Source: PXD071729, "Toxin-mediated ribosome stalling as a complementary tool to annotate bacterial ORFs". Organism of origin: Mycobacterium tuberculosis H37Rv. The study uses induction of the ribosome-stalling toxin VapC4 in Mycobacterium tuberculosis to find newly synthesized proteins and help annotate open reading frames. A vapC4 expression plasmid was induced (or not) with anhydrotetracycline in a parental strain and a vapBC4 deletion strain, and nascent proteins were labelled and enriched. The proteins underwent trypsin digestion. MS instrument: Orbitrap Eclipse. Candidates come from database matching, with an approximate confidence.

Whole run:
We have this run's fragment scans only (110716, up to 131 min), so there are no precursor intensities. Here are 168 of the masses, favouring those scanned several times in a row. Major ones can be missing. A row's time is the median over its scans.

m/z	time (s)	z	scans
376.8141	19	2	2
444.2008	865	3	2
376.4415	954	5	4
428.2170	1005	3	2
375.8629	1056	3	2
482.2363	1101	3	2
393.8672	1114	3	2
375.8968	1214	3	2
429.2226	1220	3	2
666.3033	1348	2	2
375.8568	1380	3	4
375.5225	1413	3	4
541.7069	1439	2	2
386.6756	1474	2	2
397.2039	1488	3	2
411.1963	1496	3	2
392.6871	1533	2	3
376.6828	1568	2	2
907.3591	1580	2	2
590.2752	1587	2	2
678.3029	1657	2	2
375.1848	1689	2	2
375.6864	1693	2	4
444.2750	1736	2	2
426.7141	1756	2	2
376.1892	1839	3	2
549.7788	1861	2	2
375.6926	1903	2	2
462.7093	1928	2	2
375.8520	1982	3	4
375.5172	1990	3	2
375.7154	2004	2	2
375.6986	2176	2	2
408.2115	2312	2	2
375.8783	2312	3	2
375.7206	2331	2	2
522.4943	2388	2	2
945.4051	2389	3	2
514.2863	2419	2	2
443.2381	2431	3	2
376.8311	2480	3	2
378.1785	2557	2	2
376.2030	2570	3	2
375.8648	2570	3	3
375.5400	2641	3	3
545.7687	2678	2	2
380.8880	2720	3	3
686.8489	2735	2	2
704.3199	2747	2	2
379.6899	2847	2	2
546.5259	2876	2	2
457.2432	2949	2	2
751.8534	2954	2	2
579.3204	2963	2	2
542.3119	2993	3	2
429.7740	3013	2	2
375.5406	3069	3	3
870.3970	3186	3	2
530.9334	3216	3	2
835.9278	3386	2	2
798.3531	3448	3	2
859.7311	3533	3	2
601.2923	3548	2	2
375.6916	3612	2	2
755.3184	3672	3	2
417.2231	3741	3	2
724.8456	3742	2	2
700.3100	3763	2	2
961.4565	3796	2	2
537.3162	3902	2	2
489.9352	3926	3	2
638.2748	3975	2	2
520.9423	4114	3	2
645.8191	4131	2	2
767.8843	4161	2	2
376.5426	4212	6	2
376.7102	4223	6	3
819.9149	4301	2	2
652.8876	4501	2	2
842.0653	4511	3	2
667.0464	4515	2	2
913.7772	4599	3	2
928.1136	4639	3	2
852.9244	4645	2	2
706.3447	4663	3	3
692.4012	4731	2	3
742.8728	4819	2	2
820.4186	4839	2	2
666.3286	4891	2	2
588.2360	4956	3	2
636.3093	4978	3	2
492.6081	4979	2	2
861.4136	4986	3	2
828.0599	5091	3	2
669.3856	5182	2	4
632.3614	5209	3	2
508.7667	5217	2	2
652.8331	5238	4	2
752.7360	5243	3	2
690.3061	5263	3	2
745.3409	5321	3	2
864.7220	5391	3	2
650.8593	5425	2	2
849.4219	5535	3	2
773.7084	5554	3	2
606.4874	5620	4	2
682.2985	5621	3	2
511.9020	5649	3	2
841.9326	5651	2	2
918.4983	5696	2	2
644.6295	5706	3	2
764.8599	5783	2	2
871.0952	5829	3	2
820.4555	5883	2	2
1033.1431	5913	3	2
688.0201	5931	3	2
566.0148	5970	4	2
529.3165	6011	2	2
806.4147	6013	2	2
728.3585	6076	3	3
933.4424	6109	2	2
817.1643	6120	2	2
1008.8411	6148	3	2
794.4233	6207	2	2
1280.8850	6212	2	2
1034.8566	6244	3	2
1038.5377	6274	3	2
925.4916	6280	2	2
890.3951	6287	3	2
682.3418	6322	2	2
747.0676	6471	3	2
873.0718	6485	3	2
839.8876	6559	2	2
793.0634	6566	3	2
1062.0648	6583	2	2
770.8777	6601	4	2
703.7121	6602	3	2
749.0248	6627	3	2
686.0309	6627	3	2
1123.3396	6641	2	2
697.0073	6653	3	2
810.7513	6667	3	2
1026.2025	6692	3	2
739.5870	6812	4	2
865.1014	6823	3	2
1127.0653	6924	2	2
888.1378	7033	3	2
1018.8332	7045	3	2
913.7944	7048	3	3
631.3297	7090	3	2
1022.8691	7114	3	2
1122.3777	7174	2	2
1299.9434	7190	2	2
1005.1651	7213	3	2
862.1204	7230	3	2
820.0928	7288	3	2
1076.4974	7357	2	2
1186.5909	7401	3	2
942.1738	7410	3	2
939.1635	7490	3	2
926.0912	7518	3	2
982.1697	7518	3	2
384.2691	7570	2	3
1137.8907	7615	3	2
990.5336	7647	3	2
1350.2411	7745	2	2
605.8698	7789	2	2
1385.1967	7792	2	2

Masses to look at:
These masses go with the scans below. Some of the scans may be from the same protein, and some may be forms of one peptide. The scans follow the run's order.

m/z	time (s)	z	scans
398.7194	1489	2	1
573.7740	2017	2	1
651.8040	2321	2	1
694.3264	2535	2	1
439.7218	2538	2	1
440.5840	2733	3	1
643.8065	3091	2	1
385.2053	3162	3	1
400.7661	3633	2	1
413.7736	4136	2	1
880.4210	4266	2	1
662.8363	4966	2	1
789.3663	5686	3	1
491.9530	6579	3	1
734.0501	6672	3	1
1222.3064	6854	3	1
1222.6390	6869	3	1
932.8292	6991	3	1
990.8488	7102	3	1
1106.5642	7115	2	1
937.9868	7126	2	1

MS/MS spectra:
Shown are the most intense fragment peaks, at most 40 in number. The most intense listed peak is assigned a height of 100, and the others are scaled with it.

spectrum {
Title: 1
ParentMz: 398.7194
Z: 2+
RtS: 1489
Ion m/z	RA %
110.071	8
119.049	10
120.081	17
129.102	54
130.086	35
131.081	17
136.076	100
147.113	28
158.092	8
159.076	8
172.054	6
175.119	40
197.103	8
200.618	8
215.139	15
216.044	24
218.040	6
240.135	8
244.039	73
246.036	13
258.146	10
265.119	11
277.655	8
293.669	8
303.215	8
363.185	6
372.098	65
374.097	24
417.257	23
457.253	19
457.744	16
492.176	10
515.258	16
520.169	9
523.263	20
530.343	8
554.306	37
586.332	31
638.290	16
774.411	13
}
Potential peptides:
  IEPGPGAR (confidence 0.95)
Protein: 3-phosphoshikimate 1-carboxyvinyltransferase (aroA, P9WPY5)
Assigned peaks: 175.119 -> y1; 554.306 -> y6; 457.253 -> y5; 215.139 -> a2; 158.092 -> y1-NH3; 277.655 -> y6++; 200.618 -> y4++

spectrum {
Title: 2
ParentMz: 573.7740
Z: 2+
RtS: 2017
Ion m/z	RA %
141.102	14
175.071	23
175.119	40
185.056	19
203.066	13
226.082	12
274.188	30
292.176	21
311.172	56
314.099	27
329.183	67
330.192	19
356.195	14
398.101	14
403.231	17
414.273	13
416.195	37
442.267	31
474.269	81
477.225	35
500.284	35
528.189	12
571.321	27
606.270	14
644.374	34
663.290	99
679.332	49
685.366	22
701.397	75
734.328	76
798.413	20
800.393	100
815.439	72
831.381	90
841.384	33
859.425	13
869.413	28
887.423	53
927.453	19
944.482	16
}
Potential peptides:
  DSENGAVAEVR (confidence 0.99)
Protein: Glycerol-3-phosphate dehydrogenase 2 (glpD2, P9WN79)
Assigned peaks: 474.269 -> y4; 701.397 -> y7; 815.439 -> y8; 175.119 -> y1; 644.374 -> y6; 274.188 -> y2; 314.099 -> b3-H2O; 175.071 -> a2; 798.413 -> y8-NH3; 185.056 -> b2-H2O; 927.453 -> y9-NH3; 403.231 -> y3; 944.482 -> y9; 203.066 -> b2

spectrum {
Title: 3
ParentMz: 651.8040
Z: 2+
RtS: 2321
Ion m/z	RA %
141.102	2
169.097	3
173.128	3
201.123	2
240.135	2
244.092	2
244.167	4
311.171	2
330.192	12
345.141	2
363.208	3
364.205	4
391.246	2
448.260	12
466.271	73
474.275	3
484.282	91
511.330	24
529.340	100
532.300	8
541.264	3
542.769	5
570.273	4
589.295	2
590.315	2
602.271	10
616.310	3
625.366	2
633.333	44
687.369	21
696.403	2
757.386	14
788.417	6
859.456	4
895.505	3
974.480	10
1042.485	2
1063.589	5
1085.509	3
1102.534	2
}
Potential peptides:
  VPDSM[Oxidation]PADAVER (confidence 0.90)
Protein: Possible muconolactone isomerase (Rv0316, O07243)
Assigned peaks: 757.386 -> y7; 602.271 -> y11++; 570.273 -> y11-CH4SO++; 474.275 -> y4; 1042.485 -> y10-CH4SO; 589.295 -> y5

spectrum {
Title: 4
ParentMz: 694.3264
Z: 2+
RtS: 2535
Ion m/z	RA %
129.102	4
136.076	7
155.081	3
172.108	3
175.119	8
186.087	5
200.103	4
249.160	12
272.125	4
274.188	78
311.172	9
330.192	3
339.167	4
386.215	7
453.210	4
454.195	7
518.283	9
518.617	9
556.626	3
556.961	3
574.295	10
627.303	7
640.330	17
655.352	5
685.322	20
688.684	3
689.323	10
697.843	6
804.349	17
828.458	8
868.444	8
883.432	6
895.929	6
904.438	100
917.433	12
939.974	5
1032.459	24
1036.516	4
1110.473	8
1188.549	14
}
Potential peptides:
  QAGVDIDDSTPNR (confidence 0.99)
Protein: 3-phosphoshikimate 1-carboxyvinyltransferase (aroA, P9WPY5)
Assigned peaks: 1032.459 -> y9; 685.322 -> prec-H2O++; 804.349 -> y7; 1188.549 -> y11; 917.433 -> y8; 689.323 -> y6; 574.295 -> y5; 175.119 -> y1; 386.215 -> y3; 454.195 -> b5-NH3; 272.125 -> int(GVD); 453.210 -> b5-H2O; 339.167 -> b4-NH3; 200.103 -> b2; 172.108 -> a2

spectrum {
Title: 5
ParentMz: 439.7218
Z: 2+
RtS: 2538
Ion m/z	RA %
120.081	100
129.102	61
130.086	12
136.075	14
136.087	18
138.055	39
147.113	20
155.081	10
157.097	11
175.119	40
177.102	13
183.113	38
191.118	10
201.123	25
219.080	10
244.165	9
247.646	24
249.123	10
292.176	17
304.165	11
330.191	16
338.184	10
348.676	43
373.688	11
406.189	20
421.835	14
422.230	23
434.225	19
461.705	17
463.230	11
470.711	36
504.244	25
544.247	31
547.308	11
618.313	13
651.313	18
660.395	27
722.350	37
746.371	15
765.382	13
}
Potential peptides:
  GVAFAEER (confidence 0.99)
Protein: M23ase beta-sheet core domain-containing protein (Rv0950c, P71560)
Assigned peaks: 120.081 -> immonium F; 129.102 -> a2; 175.119 -> y1; 722.350 -> y6; 504.244 -> y4; 651.313 -> y5; 157.097 -> b2; 304.165 -> y2

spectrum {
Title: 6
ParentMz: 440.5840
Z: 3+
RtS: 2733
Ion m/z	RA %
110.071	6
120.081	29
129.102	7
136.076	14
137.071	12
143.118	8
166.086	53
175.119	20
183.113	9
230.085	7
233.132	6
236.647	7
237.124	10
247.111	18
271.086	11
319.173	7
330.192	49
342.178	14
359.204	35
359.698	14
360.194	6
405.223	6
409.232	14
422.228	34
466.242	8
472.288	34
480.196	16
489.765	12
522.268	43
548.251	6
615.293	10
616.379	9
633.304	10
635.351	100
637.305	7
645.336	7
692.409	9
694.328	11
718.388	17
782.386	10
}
Potential peptides:
  GLGIAGPGPNGRPR selected as M+1 (confidence 0.45)
  other (confidence 0.55)
Protein: tRNA-specific 2-thiouridylase MnmA (mnmA, P9WJS5), if the peptide is right
Assigned peaks: 175.119 -> y1; 489.765 -> y10++; 143.118 -> a2

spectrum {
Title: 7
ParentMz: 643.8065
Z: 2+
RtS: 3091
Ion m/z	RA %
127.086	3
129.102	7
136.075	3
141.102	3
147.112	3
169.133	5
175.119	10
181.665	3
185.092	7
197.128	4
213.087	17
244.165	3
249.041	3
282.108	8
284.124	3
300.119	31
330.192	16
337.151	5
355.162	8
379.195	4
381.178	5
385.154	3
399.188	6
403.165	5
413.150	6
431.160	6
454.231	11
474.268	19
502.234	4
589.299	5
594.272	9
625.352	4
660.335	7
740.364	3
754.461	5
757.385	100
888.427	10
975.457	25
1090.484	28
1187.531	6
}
Relative to scan 3, this peptide measures about 15.99 Da lighter. Shared peaks include that scan's y4, y5 and y7. Moved by the same mass, divided by the ion's charge: that scan's y11++ to 594.272.
Potential peptides:
  VPDSMPADAVER (confidence 0.99)
Protein: Possible muconolactone isomerase (Rv0316, O07243)
Assigned peaks: 757.385 -> y7; 300.119 -> int(PDS); 1090.484 -> y10; 975.457 -> y9; 474.268 -> y4; 213.087 -> int(PD); 454.231 -> int(PADAV); 175.119 -> y1; 888.427 -> y8; 594.272 -> y11++; 355.162 -> int(PADA); 282.108 -> int(PDS-H2O); 185.092 -> int(PD-CO); 660.335 -> y6; 431.160 -> int(PDSM); 399.188 -> b4; 1187.531 -> y11; 589.299 -> y5; 381.178 -> b4-H2O; 169.133 -> a2; 379.195 -> y7++; 197.128 -> b2; 284.124 -> int(PAD); 740.364 -> y7-NH3

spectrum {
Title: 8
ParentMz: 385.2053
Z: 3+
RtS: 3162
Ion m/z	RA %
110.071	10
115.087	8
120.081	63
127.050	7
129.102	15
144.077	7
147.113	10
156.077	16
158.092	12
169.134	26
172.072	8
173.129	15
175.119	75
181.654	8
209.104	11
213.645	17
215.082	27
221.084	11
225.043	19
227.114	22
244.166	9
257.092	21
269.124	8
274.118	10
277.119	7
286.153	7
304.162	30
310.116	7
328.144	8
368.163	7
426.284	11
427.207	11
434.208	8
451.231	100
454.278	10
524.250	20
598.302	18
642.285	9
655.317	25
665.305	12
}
Potential peptides:
  HAAFPIGDTPK (confidence 0.90)
Protein: tRNA-specific 2-thiouridylase MnmA (mnmA, P9WJS5)
Assigned peaks: 120.081 -> immonium F; 129.102 -> y1-H2O; 427.207 -> b4; 209.104 -> b2; 110.071 -> immonium H; 147.113 -> y1; 244.166 -> y2

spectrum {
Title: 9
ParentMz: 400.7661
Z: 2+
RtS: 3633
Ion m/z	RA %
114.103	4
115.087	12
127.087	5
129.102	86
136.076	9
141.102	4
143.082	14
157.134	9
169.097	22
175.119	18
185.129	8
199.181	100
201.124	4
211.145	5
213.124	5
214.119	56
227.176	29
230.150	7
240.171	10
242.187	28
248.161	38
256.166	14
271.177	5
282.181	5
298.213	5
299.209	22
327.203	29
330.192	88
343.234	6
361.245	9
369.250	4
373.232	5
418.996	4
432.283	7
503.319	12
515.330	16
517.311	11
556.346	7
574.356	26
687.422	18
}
Potential peptides:
  LLAAALKT (confidence 0.99)
Protein: Conserved protein (Rv2683, I6X540)
Assigned peaks: 199.181 -> a2; 214.119 -> int(AAA); 248.161 -> y2; 327.203 -> int(LAAA); 227.176 -> b2; 574.356 -> y6; 256.166 -> int(LAA); 503.319 -> y5; 361.245 -> y3; 230.150 -> y2-H2O; 432.283 -> y4; 556.346 -> y6-H2O; 343.234 -> y3-H2O; 298.213 -> b3; 369.250 -> b4

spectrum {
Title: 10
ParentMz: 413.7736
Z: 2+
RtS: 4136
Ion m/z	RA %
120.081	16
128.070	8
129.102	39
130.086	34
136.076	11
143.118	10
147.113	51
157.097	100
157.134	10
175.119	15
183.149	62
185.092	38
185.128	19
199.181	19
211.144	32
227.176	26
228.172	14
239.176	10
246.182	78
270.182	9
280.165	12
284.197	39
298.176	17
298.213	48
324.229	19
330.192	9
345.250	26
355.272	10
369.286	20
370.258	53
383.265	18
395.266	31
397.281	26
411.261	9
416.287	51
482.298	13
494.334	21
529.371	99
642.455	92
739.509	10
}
Potential peptides:
  SPLLAVVK (confidence 0.99)
Protein: Conserved protein (Rv2683, I6X540)
Assigned peaks: 157.097 -> a2; 529.371 -> y5; 642.455 -> y6; 246.182 -> y2; 183.149 -> int(PL-CO); 370.258 -> y7++; 416.287 -> y4; 147.113 -> y1; 298.213 -> int(LLA); 284.197 -> int(LAV); 129.102 -> y1-H2O; 185.092 -> b2; 130.086 -> y1-NH3; 211.144 -> int(PL); 395.266 -> int(PLLA); 227.176 -> int(LL); 345.250 -> y3; 397.281 -> int(LLAV); 494.334 -> int(PLLAV); 199.181 -> int(LL-CO); 324.229 -> int(PLL); 185.128 -> int(LA); 383.265 -> a4; 298.176 -> b3; 228.172 -> y2-H2O; 482.298 -> b5; 280.165 -> b3-H2O; 739.509 -> y7; 157.134 -> int(LA-CO); 270.182 -> a3; 411.261 -> b4

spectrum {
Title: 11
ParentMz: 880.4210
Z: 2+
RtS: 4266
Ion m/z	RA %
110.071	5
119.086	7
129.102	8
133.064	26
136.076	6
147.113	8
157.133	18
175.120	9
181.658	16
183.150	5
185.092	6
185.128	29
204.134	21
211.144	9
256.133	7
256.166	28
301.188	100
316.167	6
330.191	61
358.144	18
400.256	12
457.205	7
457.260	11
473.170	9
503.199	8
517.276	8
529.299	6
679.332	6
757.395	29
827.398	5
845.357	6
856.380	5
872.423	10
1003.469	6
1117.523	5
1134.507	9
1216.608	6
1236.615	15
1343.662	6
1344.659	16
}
Potential peptides:
  LAAAGGSSC[Carbamidomethyl]LDPMEVPGK (confidence 0.99)
Protein: Conserved protein (Rv0911, I6XA34)
Assigned peaks: 301.188 -> y3; 185.128 -> b2; 757.395 -> y7; 256.166 -> b3; 204.134 -> y2; 358.144 -> int(PME); 157.133 -> a2; 400.256 -> y4; 872.423 -> y8; 473.170 -> int(DPME); 129.102 -> y1-H2O; 147.113 -> y1; 529.299 -> y5; 1003.469 -> b11

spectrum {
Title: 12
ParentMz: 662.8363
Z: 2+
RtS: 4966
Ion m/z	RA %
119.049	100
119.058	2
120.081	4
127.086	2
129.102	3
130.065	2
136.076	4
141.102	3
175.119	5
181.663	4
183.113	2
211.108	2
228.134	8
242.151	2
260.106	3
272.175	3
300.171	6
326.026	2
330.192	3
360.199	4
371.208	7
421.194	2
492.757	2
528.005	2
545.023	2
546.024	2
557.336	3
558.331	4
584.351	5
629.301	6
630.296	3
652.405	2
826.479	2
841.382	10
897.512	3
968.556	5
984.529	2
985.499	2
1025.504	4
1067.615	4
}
Potential peptides:
  LWALPDGPDGQR (confidence 0.99)
Protein: Possible muconolactone isomerase (Rv0316, O07243)
Assigned peaks: 841.382 -> y8; 371.208 -> b3; 300.171 -> b2; 629.301 -> y6; 175.119 -> y1; 1025.504 -> y10; 360.199 -> y3; 272.175 -> a2; 421.194 -> y8++

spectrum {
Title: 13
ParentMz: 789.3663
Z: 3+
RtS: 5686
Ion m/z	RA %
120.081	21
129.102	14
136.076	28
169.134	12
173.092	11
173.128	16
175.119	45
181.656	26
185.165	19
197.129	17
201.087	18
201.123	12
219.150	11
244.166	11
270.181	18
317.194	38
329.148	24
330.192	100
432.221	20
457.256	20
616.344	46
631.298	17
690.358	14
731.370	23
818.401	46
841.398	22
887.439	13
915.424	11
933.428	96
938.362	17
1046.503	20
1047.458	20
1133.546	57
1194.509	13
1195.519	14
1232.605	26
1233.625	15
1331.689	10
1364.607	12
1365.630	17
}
Potential peptides:
  AEQMAEDYPVVSIDSDALDAAR (confidence 0.99)
Protein: Conserved protein (Rv2683, I6X540)
Assigned peaks: 933.428 -> y9; 1133.546 -> y11; 616.344 -> y6; 818.401 -> y8; 175.119 -> y1; 317.194 -> y3; 136.076 -> immonium Y; 1232.605 -> y12; 329.148 -> b3; 731.370 -> y7; 1046.503 -> y10; 432.221 -> y4; 201.087 -> b2; 197.129 -> int(PV); 938.362 -> b8; 173.128 -> int(SI-CO); 169.134 -> int(PV-CO); 201.123 -> int(SI); 173.092 -> a2; 915.424 -> y9-H2O; 1331.689 -> y13

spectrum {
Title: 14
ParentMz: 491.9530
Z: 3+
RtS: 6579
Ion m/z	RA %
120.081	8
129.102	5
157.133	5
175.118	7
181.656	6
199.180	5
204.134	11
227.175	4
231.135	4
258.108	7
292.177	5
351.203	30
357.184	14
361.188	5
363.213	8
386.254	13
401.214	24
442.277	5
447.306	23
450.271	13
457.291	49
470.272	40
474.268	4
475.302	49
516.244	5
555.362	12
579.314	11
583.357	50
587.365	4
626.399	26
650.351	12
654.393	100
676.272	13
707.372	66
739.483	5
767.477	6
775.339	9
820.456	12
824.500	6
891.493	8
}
Potential peptides:
  RAELLALGAEVFGK (confidence 0.99)
Protein: Probable transcriptional regulatory protein (Probably TetR-family) (Rv3295, P96900)
Assigned peaks: 654.393 -> b6; 707.372 -> y7; 583.357 -> b5; 470.272 -> b4; 351.203 -> y3; 626.399 -> a6; 357.184 -> b3; 450.271 -> y4; 650.351 -> y6; 555.362 -> a5; 820.456 -> y8; 204.134 -> y2; 579.314 -> y5; 891.493 -> y9; 120.081 -> immonium F; 258.108 -> int(GAE); 767.477 -> b7; 824.500 -> b8; 199.180 -> int(LL-CO); 442.277 -> a4; 129.102 -> y1-H2O; 739.483 -> a7; 227.175 -> int(LL)

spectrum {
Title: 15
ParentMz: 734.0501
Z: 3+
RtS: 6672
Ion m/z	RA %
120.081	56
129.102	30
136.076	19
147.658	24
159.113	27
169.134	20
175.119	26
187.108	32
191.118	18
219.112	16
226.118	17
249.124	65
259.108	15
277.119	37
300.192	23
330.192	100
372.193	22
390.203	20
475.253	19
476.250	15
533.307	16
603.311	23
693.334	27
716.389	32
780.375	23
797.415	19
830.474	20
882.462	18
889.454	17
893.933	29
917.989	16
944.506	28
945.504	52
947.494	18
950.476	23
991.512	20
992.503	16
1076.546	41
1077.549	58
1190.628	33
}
Potential peptides:
  AFFAAVVKDEADRLYAATNK (confidence 0.90)
Protein: Probable transcriptional regulatory protein (Probably TetR-family) (Rv3295, P96900)
Assigned peaks: 120.081 -> immonium F; 129.102 -> y1-H2O; 991.512 -> y18++; 136.076 -> immonium Y; 475.253 -> b9++; 797.415 -> y14++; 882.462 -> y16++; 191.118 -> a2; 917.989 -> y17++; 219.112 -> b2
Likely interfering peptide: EFLMDLLQAEAGK (2+, m/z 732.87): 277.119 -> b2; 390.203 -> b3; 603.311 -> y6; 716.389 -> y7; 944.506 -> y9

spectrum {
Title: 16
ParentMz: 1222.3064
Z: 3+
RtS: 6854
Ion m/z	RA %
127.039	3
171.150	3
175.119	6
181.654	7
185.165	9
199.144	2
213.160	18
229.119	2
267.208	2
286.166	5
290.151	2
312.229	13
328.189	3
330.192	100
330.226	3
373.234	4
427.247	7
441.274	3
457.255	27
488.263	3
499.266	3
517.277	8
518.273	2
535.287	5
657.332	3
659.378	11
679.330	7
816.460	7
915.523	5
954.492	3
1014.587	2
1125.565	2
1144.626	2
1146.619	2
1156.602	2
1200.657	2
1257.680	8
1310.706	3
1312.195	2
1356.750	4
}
Potential peptides:
  VLVVEDTSTTGNSALTAVHAVQDVGGEVVGVATVVDR (confidence 0.90)
Protein: Orotate phosphoribosyltransferase (pyrE, P9WHK9)
Assigned peaks: 213.160 -> b2; 312.229 -> b3; 185.165 -> a2; 1257.680 -> y13; 816.460 -> y8; 175.119 -> y1; 915.523 -> y9; 286.166 -> y5-H2O++; 1356.750 -> y14; 441.274 -> int(LVVE); 328.189 -> int(VVE); 1310.706 -> y27++; 290.151 -> y2; 1200.657 -> y12; 1014.587 -> y10

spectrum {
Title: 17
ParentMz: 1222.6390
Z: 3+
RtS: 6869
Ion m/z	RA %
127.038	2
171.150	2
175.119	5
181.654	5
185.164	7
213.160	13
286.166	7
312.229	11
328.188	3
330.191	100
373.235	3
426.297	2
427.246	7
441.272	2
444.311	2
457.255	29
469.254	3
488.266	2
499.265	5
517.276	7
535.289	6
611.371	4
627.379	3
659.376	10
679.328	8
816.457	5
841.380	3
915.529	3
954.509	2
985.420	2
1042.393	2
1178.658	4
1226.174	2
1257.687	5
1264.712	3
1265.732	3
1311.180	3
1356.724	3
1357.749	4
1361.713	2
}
Potential peptides:
  VLVVEDTSTTGNSALTAVHAVQ[Deamidated]DVGGEVVGVATVVDR (confidence 0.30)
  VLVVEDTSTTGN[Deamidated]SALTAVHAVQDVGGEVVGVATVVDR (confidence 0.25)
  VLVVEDTSTTGNSALTAVHAVQDVGGEVVGVATVVDR selected as M+1 (confidence 0.20)
  other (confidence 0.25)
Protein: Orotate phosphoribosyltransferase (pyrE, P9WHK9), if the peptide is right
Assigned peaks for the leading candidate: 213.160 -> b2; 312.229 -> b3; 185.164 -> a2; 286.166 -> y5-H2O++; 816.457 -> y8; 1257.687 -> y13; 175.119 -> y1; 1311.180 -> y27++; 328.188 -> int(VVE); 915.529 -> y9; 441.272 -> int(LVVE); 954.509 -> y19++; 1361.713 -> y28++

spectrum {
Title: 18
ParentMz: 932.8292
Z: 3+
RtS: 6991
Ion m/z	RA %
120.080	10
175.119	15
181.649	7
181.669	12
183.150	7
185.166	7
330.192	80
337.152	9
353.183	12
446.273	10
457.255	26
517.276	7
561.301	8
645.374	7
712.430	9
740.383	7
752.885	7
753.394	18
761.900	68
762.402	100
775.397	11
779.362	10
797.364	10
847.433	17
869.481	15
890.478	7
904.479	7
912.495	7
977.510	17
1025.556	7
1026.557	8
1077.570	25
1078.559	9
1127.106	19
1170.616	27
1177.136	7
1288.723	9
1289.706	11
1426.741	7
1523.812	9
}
Potential peptides:
  GPEFLIATTIMVPPGTPAQVVDDTVAR selected as M+1 (confidence 0.60)
  other (confidence 0.40)
Protein: Possible muconolactone isomerase (Rv0316, O07243), if the peptide is right
Assigned peaks: 762.402 -> y15++ iso1; 761.900 -> y15++; 1170.616 -> y11; 175.119 -> y1; 353.183 -> int(PPGT); 775.397 -> y7; 446.273 -> y4; 120.080 -> immonium F; 561.301 -> y5

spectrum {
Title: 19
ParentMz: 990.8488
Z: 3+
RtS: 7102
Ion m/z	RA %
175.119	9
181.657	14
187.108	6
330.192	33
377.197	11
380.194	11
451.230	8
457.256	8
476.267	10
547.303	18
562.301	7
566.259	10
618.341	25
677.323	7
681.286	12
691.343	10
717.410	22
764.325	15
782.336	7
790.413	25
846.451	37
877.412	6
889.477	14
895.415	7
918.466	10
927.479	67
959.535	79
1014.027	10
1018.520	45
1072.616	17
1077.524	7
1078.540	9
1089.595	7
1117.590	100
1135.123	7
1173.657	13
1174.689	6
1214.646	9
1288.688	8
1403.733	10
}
Potential peptides:
  DVLPDHLVEVPPANADDTIIEVAAVMAR (confidence 0.98)
Protein: Conserved protein (Rv2683, I6X540)
Assigned peaks: 1117.590 -> b10; 959.535 -> y9; 927.479 -> y18++; 1018.520 -> b9; 846.451 -> y8; 618.341 -> y6; 790.413 -> b7; 717.410 -> y7; 547.303 -> y5; 1072.616 -> y10; 889.477 -> b8; 1173.657 -> y11; 380.194 -> int(PPAN); 377.197 -> y3; 476.267 -> y4; 566.259 -> int(PPANAD); 1403.733 -> y13; 918.466 -> y18-H2O++; 691.343 -> int(PDHLVE); 1214.646 -> b11; 175.119 -> y1; 1288.688 -> y12; 451.230 -> int(PPANA); 1089.595 -> a10; 562.301 -> int(PDHLV); 677.323 -> b6; 187.108 -> a2

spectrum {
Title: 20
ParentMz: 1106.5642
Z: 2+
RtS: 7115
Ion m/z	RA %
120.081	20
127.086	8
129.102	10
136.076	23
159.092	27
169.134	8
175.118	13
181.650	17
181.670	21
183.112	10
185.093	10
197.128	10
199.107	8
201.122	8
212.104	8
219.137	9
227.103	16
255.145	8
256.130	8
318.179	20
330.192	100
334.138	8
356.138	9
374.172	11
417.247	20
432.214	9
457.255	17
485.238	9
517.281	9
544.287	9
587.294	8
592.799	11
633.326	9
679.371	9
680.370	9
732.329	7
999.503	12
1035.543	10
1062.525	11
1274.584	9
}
Potential peptides: not identified

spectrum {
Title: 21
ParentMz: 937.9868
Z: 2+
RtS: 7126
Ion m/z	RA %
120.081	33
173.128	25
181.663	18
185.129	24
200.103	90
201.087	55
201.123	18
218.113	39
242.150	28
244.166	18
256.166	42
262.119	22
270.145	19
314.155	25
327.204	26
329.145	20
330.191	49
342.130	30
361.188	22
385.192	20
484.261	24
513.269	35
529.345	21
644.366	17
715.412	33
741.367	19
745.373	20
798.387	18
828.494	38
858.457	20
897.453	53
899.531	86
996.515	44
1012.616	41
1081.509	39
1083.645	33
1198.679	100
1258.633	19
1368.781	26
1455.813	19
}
Potential peptides:
  LAAAADPMGVVFNLSSLQA (confidence 0.99)
Protein: Conserved protein (Rv0911, I6XA34)
Assigned peaks: 200.103 -> y2-H2O; 201.087 -> y2-NH3; 897.453 -> b10; 996.515 -> b11; 256.166 -> b3; 218.113 -> y2; 513.269 -> b6; 120.081 -> immonium F; 327.204 -> b4; 484.261 -> int(PMGVV); 185.129 -> b2; 361.188 -> int(VFN); 329.145 -> int(AAAD); 385.192 -> int(PMGV); 741.367 -> b8; 798.387 -> b9
Likely interfering peptide: M[Oxidation]C[Carbamidomethyl]LSGIDAIALADQLIR (2+, m/z 938.49): 529.345 -> y4; 715.412 -> y6; 828.494 -> y7; 899.531 -> y8; 1012.616 -> y9; 1198.679 -> y11; 1368.781 -> y13; 1455.813 -> y14

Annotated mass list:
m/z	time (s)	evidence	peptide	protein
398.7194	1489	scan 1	IEPGPGAR	aroA
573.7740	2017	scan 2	DSENGAVAEVR	glpD2
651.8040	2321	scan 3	VPDSM[Oxidation]PADAVER	Possible muconolactone isomerase (O07243)
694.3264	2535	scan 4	QAGVDIDDSTPNR	aroA
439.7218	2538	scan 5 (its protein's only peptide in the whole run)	GVAFAEER	M23ase beta-sheet core domain-containing protein (P71560) (rests on one peptide)
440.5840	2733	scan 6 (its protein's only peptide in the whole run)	GLGIAGPGPNGRPR selected as M+1 (only a guess)	mnmA, if the peptide is right (rests on one peptide)
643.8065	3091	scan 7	VPDSMPADAVER	Possible muconolactone isomerase (O07243)
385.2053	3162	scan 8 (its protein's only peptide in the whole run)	HAAFPIGDTPK	mnmA (rests on one peptide)
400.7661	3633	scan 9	LLAAALKT	Conserved protein (I6X540)
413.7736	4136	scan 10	SPLLAVVK	Conserved protein (I6X540)
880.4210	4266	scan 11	LAAAGGSSC[Carbamidomethyl]LDPMEVPGK	Conserved protein (I6XA34)
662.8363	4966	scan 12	LWALPDGPDGQR	Possible muconolactone isomerase (O07243)
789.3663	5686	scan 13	AEQMAEDYPVVSIDSDALDAAR	Conserved protein (I6X540)
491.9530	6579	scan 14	RAELLALGAEVFGK	Probable transcriptional regulatory protein (Probably TetR-family) (P96900)
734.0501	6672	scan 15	AFFAAVVKDEADRLYAATNK	Probable transcriptional regulatory protein (Probably TetR-family) (P96900)
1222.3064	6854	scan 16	VLVVEDTSTTGNSALTAVHAVQDVGGEVVGVATVVDR	pyrE
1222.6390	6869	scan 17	VLVVEDTSTTGNSALTAVHAVQ[Deamidated]DVGGEVVGVATVVDR (only a guess)	pyrE, if the peptide is right
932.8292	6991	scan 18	GPEFLIATTIMVPPGTPAQVVDDTVAR selected as M+1 (uncertain)	Possible muconolactone isomerase (O07243), if the peptide is right
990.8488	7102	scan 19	DVLPDHLVEVPPANADDTIIEVAAVMAR	Conserved protein (I6X540)
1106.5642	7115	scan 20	unlabelled	-
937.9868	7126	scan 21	LAAAADPMGVVFNLSSLQA	Conserved protein (I6XA34)

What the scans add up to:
- Scans 1 and 4: 2 peptides of 3-phosphoshikimate 1-carboxyvinyltransferase (aroA, P9WPY5). These scans cover residues 82-89 and 209-221 of its 450 residues.
- Scans 3, 7 and 12: 2 peptides of Possible muconolactone isomerase (Rv0316, O07243). These scans cover residues 11-22 and 149-160 of its 204 residues. Scan 18 may belong here too.
- Scans 9, 10, 13 and 19: 4 peptides of Conserved protein (Rv2683, I6X540). These scans cover residues 21-42, 108-135, 138-145 and 158-165 of its 165 residues.
- Scans 11 and 21: 2 peptides of Conserved protein (Rv0911, I6XA34). These scans cover residues 89-106 and 239-257 of its 257 residues.
- Scans 14 and 15: 2 peptides of Probable transcriptional regulatory protein (Probably TetR-family) (Rv3295, P96900). These scans cover residues 14-27 and 58-77 of its 221 residues.